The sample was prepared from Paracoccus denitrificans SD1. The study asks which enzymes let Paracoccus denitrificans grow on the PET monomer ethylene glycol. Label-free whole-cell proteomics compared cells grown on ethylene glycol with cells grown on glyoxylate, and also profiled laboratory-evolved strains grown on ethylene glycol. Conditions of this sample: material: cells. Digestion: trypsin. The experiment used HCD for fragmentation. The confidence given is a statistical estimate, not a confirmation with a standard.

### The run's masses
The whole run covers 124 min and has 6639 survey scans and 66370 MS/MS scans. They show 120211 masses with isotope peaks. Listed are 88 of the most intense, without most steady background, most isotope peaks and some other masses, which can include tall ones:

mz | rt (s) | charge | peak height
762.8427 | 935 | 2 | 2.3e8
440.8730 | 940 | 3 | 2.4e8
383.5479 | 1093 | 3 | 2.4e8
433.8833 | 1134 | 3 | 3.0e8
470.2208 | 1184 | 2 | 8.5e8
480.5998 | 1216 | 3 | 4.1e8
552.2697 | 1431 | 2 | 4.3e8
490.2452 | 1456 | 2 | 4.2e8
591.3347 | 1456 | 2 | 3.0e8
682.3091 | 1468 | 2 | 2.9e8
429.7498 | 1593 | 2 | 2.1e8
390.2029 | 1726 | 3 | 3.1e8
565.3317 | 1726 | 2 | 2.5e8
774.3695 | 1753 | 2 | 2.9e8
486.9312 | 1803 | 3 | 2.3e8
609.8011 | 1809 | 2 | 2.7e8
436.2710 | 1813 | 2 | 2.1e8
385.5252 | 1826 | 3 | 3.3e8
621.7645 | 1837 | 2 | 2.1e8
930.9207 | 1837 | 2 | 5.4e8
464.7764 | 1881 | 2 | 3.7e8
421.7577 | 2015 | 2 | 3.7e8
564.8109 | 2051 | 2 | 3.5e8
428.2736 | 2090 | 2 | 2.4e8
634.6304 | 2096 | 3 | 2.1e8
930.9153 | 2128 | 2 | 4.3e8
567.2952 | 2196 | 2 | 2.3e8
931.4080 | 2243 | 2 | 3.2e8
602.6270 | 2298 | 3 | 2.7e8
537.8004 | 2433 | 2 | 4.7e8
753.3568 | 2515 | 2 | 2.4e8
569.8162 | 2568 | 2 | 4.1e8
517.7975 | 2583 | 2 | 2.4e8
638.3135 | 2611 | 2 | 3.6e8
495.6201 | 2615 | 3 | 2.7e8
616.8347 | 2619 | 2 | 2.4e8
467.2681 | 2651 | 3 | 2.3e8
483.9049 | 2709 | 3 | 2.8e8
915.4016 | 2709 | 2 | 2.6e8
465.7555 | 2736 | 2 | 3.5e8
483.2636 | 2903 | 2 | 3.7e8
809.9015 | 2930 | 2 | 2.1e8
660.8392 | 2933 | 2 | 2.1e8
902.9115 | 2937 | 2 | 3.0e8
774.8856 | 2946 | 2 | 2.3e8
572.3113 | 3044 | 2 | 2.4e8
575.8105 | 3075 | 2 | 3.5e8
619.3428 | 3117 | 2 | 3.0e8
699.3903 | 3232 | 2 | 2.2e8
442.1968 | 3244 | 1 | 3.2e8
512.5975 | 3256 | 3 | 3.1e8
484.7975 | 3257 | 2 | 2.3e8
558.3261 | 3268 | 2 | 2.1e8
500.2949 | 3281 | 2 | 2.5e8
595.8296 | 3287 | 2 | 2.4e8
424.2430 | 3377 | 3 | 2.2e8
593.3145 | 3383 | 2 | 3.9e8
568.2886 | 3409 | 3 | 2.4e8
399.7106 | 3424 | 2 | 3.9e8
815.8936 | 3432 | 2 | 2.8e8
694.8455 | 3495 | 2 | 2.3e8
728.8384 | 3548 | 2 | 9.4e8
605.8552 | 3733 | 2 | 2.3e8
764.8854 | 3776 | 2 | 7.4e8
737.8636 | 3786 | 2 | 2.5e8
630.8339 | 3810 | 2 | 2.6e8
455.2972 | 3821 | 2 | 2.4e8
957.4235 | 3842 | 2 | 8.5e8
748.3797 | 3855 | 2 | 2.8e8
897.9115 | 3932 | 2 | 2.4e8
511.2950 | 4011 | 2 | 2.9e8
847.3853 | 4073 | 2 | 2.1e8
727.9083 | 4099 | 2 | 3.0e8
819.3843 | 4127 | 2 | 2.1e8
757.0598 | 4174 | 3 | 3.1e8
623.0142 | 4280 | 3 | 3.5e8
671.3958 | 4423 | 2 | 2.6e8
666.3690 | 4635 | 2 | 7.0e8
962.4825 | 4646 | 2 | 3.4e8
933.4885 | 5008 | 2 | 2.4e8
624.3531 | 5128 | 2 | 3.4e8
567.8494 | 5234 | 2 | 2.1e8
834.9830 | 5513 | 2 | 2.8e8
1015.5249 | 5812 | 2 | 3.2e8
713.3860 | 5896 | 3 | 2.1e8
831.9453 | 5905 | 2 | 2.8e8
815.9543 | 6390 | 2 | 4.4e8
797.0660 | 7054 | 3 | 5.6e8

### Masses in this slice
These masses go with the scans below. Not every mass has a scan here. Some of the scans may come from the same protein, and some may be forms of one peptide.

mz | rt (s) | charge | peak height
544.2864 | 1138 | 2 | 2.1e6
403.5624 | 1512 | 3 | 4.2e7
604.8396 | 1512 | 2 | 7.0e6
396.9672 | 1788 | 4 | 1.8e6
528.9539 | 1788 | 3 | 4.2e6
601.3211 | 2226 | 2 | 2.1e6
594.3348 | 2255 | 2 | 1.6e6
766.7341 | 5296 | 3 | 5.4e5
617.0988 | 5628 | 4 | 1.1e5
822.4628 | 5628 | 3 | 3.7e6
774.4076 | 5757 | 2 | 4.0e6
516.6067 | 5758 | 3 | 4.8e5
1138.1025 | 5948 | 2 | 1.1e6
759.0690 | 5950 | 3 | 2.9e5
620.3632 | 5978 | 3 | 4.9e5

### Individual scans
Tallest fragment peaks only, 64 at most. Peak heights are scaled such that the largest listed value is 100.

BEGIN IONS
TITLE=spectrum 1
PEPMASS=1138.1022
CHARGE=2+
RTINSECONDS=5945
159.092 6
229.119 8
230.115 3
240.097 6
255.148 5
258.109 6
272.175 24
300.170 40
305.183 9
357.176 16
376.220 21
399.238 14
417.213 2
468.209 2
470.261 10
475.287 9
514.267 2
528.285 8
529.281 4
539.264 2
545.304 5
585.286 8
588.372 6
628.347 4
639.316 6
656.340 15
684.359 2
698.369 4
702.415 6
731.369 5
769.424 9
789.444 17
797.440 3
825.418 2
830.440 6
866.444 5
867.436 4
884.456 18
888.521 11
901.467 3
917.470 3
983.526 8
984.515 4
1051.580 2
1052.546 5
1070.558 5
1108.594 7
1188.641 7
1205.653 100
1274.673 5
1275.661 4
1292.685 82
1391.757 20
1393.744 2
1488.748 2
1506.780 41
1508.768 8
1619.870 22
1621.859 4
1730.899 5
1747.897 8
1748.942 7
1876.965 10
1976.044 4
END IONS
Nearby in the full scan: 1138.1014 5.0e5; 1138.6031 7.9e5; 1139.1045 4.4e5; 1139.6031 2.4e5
Match: WLVEQLDVSPGYVSNLVAGTK
Probability: 99%
Annotated peaks:
159.092 imm. W
229.119 internal VE
230.115 internal AGT
240.097 internal EQ-18
258.109 internal EQ
272.175 a2
300.170 b2
305.183 y3
357.176 internal VEQ
376.220 y4
399.238 b3
417.213 internal PGYV
470.261 internal LVEQ
475.287 y5
528.285 b4
588.372 y6
628.347 a5
639.316 b5-17
656.340 b5
702.415 y7
769.424 b6
789.444 y8
866.444 b7-18
867.436 b7-17
884.456 b7
888.521 y9
983.526 b8
1051.580 y10
1052.546 b9-18
1070.558 b9
1108.594 y11
1188.641 y12-17
1205.653 y12
1274.673 y13-18
1275.661 y13-17
1292.685 y13
1391.757 y14
1488.748 y15-18
1506.780 y15
1619.870 y16
1730.899 y17-17
1747.897 y17
1876.965 y18
1976.044 y19

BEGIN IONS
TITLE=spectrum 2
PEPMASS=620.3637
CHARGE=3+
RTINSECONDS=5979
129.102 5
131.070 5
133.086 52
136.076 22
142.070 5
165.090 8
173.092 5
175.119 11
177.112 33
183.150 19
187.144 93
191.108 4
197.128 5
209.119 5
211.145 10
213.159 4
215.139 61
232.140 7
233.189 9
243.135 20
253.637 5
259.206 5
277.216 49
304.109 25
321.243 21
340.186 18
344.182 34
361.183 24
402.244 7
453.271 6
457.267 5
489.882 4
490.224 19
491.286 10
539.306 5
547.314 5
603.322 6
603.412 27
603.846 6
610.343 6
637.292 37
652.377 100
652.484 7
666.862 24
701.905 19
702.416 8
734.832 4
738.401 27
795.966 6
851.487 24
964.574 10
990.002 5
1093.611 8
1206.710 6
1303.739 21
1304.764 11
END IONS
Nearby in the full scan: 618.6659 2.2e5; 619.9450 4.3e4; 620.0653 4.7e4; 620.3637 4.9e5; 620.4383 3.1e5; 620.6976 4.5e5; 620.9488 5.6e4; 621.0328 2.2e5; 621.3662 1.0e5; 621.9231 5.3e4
Match: TLEIVPLELLQAHAVGR
Probability: 99%
Annotated peaks:
175.119 y1
183.150 internal PL-28
187.144 a2
197.128 b2-18
211.145 internal PL
213.159 internal IV
215.139 b2
232.140 y2
243.135 internal LE
340.186 internal PLE
344.182 b3
402.244 y4
453.271 internal PLEL
457.267 b4
539.306 y5
547.314 y10^2
603.846 y11^2
610.343 y6
652.377 y12^2
701.905 y13^2
738.401 y7
851.487 y8
964.574 y9
1093.611 y10
1206.710 y11
1303.739 y12

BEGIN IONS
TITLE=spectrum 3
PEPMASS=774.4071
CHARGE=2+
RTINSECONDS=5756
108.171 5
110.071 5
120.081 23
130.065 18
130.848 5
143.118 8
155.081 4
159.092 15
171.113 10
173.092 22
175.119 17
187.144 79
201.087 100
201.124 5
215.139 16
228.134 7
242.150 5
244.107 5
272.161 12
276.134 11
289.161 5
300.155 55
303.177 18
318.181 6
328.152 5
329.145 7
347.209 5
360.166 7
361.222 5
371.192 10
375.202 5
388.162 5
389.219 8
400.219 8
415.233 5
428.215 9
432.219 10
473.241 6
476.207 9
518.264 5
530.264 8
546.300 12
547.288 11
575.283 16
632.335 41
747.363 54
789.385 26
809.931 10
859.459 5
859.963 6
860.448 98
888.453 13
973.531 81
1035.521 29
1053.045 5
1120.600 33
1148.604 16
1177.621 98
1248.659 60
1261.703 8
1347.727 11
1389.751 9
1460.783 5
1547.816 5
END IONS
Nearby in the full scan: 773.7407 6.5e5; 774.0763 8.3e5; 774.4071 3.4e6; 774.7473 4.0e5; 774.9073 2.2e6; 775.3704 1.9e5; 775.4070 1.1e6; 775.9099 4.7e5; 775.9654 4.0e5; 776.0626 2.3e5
Match: AEVAGFILDSLEGAR
Probability: 99%
Annotated peaks:
120.081 imm. F
143.118 internal VA-28
171.113 internal VA
173.092 a2
175.119 y1
201.087 b2
201.124 internal SL
228.134 internal VAG
272.161 a3
276.134 internal AGF
300.155 b3
303.177 y3
318.181 internal GFI
371.192 b4
375.202 internal VAGF
389.219 internal AGFI
400.219 a5
428.215 b5
432.219 y4
547.288 a6
575.283 b6
632.335 y6
747.363 y7
860.448 y8
973.531 y9
1120.600 y10
1177.621 y11
1248.659 y12
1347.727 y13
Another precursor seems to contribute: TIGSGWVASAGALIFVGADKENR [z=3] - b2 215.139, y2 289.161, y4 546.300, y7 789.385, y8 888.453, y9 1035.521, y10 1148.604, y13 1389.751, y14 1460.783, y15 1547.816

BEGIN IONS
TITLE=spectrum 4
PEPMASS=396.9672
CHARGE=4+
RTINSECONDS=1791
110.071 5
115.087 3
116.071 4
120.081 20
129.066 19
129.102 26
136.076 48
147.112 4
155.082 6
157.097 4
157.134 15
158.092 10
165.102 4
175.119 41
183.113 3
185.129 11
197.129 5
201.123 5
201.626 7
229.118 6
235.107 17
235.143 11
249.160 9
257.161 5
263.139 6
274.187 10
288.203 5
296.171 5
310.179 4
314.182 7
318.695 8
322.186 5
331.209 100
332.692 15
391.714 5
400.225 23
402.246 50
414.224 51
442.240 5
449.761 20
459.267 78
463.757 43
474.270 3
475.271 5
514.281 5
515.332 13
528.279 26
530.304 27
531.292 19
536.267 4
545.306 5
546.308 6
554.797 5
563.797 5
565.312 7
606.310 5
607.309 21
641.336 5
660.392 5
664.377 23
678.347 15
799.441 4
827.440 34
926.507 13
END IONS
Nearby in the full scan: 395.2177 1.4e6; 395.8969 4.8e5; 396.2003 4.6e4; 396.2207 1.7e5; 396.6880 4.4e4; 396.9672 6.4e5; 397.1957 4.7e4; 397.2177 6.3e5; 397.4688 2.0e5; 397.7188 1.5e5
Match: KLGHEVYVEAGAGVR
Probability: 99%
Annotated peaks:
110.071 imm. H
129.066 internal AG
129.102 internal GV-28
136.076 imm. Y
157.097 internal GV
158.092 y1-17
175.119 y1
201.123 internal EV-28
201.626 y4^2
229.118 internal EV
235.143 internal VY-28
257.161 y2-17
263.139 internal VY
274.187 y2
314.182 y3-17
331.209 y3
332.692 b6^2
402.246 y4
414.224 b7^2
442.240 y5-17
459.267 y5
463.757 b8^2
528.279 b9^2
530.304 y6
554.797 b10-18^2
563.797 b10^2
565.312 b5
641.336 y7-18
664.377 b6
799.441 a7
827.440 b7
926.507 b8

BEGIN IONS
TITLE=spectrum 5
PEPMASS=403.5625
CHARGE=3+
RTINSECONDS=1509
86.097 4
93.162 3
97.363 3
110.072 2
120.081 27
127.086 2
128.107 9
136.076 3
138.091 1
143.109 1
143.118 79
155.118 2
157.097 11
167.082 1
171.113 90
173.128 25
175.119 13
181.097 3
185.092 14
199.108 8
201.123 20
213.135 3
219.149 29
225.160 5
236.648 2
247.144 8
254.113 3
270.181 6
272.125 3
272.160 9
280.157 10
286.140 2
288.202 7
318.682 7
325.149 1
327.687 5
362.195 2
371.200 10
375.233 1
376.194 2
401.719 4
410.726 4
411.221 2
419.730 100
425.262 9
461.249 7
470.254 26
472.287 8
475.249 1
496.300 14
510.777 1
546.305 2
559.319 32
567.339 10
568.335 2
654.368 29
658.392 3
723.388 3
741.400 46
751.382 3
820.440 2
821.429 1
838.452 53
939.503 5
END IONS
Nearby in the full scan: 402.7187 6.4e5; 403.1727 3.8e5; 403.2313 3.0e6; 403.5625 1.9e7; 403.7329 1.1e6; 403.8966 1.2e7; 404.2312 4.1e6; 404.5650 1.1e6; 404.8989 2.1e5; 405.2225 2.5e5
Match: VAVTPSSAAHLR
Probability: 99%
Annotated peaks:
86.097 imm. L/I
110.072 imm. H
143.118 a2
157.097 internal PS-28
167.082 internal PS-18
171.113 b2
173.128 internal VT-28
175.119 y1
181.097 internal TP-18
185.092 internal PS
199.108 internal TP
201.123 internal VT
213.135 y3^2
254.113 internal PSS-18
270.181 b3
272.125 internal PSS
272.160 internal AVT
286.140 internal TPS
288.202 y2
318.682 y6-18^2
327.687 y6^2
362.195 y7-18^2
371.200 y7^2
410.726 y8-18^2
411.221 y8-17^2
419.730 y8^2
425.262 y3
470.254 y9^2
496.300 y4
510.777 y10-18^2
546.305 y11-18^2
567.339 y5
654.368 y6
723.388 y7-18
741.400 y7
820.440 y8-18
821.429 y8-17
838.452 y8
939.503 y9
Another precursor seems to contribute: FVSPTVR [z=2] - b2 247.144, y3 375.233, y4 472.287, y5 559.319, y6 658.392

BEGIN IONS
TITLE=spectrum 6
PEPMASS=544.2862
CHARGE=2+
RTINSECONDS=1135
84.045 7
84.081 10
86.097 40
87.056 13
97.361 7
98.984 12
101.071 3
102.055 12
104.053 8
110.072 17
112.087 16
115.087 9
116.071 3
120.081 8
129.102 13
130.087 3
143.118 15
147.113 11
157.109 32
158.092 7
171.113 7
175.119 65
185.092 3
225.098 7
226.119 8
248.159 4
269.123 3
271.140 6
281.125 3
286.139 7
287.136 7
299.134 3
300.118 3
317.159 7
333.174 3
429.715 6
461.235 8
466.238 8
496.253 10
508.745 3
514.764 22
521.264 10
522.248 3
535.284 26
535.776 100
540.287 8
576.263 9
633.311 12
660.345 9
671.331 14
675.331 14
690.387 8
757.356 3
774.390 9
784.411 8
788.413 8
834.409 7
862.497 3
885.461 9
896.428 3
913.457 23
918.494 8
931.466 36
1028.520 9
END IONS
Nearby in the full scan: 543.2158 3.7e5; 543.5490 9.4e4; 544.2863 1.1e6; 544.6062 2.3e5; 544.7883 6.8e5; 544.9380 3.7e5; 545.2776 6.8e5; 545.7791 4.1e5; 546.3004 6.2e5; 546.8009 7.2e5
Match: RPSAQMLER
Probability: 99%
Annotated peaks:
84.045 imm. E-18
86.097 imm. L/I
101.071 imm. Q
102.055 imm. E
104.053 imm. M
112.087 imm. R-17
157.109 y1-18
158.092 y1-17
175.119 y1
185.092 internal PS
287.136 y2-17
466.238 y8^2
535.284 prec-18^2
535.776 prec-17^2
540.287 b5
671.331 b6
784.411 b7
834.409 y7
885.461 a8
896.428 b8-17
913.457 b8
931.466 y8

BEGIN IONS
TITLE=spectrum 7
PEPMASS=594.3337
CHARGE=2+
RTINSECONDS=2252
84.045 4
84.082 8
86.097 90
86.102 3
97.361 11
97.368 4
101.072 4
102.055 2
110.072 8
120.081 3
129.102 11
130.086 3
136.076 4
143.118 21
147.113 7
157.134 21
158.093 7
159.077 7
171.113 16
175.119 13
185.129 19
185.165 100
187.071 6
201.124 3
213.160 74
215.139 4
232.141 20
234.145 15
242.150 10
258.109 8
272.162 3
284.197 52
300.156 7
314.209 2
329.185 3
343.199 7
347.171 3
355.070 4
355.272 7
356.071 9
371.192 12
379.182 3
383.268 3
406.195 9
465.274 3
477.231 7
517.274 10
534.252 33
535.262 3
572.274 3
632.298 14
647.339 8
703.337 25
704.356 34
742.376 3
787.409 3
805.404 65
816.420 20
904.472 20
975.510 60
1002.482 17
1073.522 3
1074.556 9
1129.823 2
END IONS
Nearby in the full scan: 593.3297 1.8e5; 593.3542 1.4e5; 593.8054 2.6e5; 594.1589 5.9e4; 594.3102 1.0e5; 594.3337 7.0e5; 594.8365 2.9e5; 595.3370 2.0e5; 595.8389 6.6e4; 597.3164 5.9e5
Match: LVAVTGIGAGDSK
Probability: 99%
Annotated peaks:
84.082 imm. K-17
86.097 imm. L/I
129.102 y1-18
130.086 y1-17
143.118 internal VA-28
147.113 y1
159.077 internal TG
171.113 internal VA
185.165 a2
201.124 internal VT
213.160 b2
234.145 y2
242.150 internal IGA
272.162 internal AVT
284.197 b3
355.272 a4
383.268 b4
406.195 y4
477.231 y5
534.252 y6
647.339 y7
704.356 y8
805.404 y9
904.472 y10
975.510 y11

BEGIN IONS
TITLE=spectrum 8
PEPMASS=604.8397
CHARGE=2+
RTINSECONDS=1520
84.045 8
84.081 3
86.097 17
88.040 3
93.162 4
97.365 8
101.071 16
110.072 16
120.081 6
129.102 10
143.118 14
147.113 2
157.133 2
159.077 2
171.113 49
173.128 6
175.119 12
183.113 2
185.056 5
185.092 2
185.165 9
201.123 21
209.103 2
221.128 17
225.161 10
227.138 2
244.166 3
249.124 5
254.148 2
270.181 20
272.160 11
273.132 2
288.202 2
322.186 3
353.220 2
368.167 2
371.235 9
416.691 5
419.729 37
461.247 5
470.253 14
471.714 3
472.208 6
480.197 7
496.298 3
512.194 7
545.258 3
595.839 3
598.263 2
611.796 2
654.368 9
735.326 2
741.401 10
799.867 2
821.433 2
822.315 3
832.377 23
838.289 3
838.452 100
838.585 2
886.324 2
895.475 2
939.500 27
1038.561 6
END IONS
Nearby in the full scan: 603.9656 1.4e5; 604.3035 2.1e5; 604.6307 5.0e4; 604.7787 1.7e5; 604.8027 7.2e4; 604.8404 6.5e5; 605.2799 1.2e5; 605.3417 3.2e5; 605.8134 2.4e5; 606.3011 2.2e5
Same neutral mass as scan 5, in a different charge state and at about the same time. The peaks in common include scan 5's y2, y4, y6, y7, y8, y8^2, y9 and y9^2.
Match: VAVTPSSAAHLR
Probability: 99%
Annotated peaks:
86.097 imm. L/I
110.072 imm. H
143.118 a2
159.077 internal SA
171.113 b2
173.128 internal VT-28
175.119 y1
183.113 internal VT-18
185.092 internal PS
201.123 internal VT
209.103 internal AH
254.148 internal AVT-18
270.181 b3
272.160 internal AVT
288.202 y2
322.186 internal AHL
353.220 b4-18
419.729 y8^2
461.247 b10^2
470.253 y9^2
496.298 y4
595.839 prec-18^2
654.368 y6
741.401 y7
821.433 y8-17
838.452 y8
939.500 y9
1038.561 y10

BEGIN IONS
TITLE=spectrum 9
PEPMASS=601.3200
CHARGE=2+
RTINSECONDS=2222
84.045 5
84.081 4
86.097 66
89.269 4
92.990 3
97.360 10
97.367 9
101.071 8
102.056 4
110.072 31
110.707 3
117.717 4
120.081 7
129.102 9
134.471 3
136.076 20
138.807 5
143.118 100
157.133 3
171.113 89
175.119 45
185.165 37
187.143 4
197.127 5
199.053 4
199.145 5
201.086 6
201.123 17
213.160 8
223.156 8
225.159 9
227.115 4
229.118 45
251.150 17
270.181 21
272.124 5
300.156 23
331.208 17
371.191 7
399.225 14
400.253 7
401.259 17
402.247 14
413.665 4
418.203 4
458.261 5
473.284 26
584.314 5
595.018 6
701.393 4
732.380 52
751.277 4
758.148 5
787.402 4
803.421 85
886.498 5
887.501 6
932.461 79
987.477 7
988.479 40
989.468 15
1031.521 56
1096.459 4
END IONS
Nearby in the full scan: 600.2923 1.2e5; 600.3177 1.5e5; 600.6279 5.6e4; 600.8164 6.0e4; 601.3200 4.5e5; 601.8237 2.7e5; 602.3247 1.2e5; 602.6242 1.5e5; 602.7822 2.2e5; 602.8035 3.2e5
Match: AVVEAMQAAGVR
Probability: 99%
Annotated peaks:
84.045 imm. E-18
101.071 imm. Q
102.056 imm. E
143.118 a2
171.113 b2
175.119 y1
199.145 internal VV
201.086 internal EA
201.123 internal VE-28
229.118 internal VE
270.181 b3
300.156 internal VEA
331.208 y3
399.225 b4
402.247 y4
473.284 y5
584.314 y6-17
732.380 y7
803.421 y8
932.461 y9
1031.521 y10

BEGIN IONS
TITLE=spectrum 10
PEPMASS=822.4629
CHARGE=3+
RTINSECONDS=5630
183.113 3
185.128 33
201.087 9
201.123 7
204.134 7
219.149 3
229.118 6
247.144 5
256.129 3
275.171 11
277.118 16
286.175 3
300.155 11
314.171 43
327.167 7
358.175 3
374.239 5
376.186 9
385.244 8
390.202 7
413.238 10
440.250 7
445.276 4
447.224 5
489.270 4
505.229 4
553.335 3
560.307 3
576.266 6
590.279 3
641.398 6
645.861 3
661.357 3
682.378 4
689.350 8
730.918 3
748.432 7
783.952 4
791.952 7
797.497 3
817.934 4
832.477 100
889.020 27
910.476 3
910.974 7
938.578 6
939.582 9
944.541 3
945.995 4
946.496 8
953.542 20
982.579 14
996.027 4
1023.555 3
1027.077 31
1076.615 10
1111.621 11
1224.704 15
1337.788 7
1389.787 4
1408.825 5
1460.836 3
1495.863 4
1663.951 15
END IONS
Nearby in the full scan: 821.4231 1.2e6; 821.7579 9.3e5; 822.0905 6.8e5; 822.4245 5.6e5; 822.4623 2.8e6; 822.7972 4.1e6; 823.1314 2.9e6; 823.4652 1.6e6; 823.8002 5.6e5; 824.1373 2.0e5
Match: IAEVFELPASAILEGQRPVAVAGK
Probability: 99%
Annotated peaks:
185.128 b2
201.087 internal AE
201.123 internal EV-28
204.134 y2
219.149 internal VF-28
229.118 internal EV
247.144 internal VF
256.129 internal PAS
275.171 y3
277.118 internal FE
286.175 a3
300.155 internal AEV
314.171 b3
327.167 internal PASA
358.175 internal EVF-18
374.239 y4
376.186 internal EVF
385.244 a4
390.202 internal FEL
413.238 b4
440.250 internal PASAI
445.276 y5
447.224 internal AEVF
489.270 internal VFEL
505.229 internal EVFE
553.335 internal PASAIL
560.307 b5
641.398 y7
661.357 a6
689.350 b6
748.432 y15^2
783.952 y16^2
797.497 y8
832.477 y17^2
889.020 y18^2
944.541 y19-18^2
953.542 y19^2
982.579 y10
1027.077 y20^2
1076.615 y21^2
1111.621 y11
1224.704 y12
1337.788 y13
1408.825 y14
1495.863 y15
1663.951 y17

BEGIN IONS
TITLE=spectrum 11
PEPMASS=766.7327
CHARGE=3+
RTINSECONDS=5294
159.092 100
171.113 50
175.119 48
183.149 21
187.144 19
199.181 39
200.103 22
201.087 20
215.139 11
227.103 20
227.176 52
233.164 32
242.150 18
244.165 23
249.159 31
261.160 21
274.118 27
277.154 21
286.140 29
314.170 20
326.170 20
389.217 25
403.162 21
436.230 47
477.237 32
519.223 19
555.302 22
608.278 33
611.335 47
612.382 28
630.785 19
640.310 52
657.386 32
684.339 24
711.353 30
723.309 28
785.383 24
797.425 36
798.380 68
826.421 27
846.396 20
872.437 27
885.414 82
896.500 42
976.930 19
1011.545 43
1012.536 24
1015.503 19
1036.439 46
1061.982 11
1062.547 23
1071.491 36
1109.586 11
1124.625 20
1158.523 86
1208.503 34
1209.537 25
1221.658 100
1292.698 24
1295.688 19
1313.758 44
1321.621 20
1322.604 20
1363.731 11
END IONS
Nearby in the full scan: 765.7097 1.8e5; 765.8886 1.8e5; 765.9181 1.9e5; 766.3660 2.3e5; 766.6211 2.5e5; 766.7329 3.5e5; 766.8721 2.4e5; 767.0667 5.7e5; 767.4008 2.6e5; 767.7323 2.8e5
Match: FLQAAQEFAAPEVVLEATHAR
Probability: 99%
Annotated peaks:
175.119 y1
233.164 a2
261.160 b2
314.170 internal LEA
326.170 internal PEV
389.217 b3
555.302 y5
611.335 y11^2
684.339 y6
797.425 y7
896.500 y8
1062.547 b20^2
1124.625 y10
1221.658 y11
1292.698 y12
1363.731 y13

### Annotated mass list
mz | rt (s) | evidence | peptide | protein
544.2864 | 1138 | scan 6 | RPSAQMLER | Putative phage repressor (A1B0P2)
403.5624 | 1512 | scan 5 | VAVTPSSAAHLR | NAD(P) transhydrogenase subunit alpha (A1B9C0)
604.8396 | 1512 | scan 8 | VAVTPSSAAHLR | NAD(P) transhydrogenase subunit alpha (A1B9C0)
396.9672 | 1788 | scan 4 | KLGHEVYVEAGAGVR | NAD(P) transhydrogenase subunit alpha (A1B9C0)
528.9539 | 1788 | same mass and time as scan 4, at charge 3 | KLGHEVYVEAGAGVR | NAD(P) transhydrogenase subunit alpha (A1B9C0)
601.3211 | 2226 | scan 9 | AVVEAMQAAGVR | NAD-dependent epimerase/dehydratase (A1BAU0)
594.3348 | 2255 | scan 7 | LVAVTGIGAGDSK | NAD-dependent epimerase/dehydratase (A1BAU0)
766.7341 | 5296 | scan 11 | FLQAAQEFAAPEVVLEATHAR | DUF2237 domain-containing protein (A1B1H3)
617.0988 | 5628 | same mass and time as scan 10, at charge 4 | IAEVFELPASAILEGQRPVAVAGK | Putative phage repressor (A1B0P2)
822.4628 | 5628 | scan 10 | IAEVFELPASAILEGQRPVAVAGK | Putative phage repressor (A1B0P2)
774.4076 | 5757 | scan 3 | AEVAGFILDSLEGAR | NAD-dependent epimerase/dehydratase (A1BAU0)
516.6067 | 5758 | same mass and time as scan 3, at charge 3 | AEVAGFILDSLEGAR | NAD-dependent epimerase/dehydratase (A1BAU0)
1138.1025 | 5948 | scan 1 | WLVEQLDVSPGYVSNLVAGTK | Putative phage repressor (A1B0P2)
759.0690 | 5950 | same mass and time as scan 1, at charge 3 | WLVEQLDVSPGYVSNLVAGTK | Putative phage repressor (A1B0P2)
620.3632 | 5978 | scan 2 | TLEIVPLELLQAHAVGR | DUF2237 domain-containing protein (A1B1H3)

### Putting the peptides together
- Scans 1, 6 and 10: 3 peptides of Putative phage repressor (Pden_0975, A1B0P2). These scans cover residues 18-71 of its 203 residues.
- Scans 2 and 11: 2 peptides of DUF2237 domain-containing protein (Pden_1262, A1B1H3). These scans cover residues 85-122 of its 124 residues.
- Scans 3, 7 and 9: 3 peptides of NAD-dependent epimerase/dehydratase (Pden_4571, A1BAU0). These scans cover residues 87-98, 100-112 and 184-198 of its 209 residues.
- Scans 4, 5 and 8: 2 peptides of NAD(P) transhydrogenase subunit alpha (Pden_4048, A1B9C0). These scans cover residues 16-42 of its 524 residues.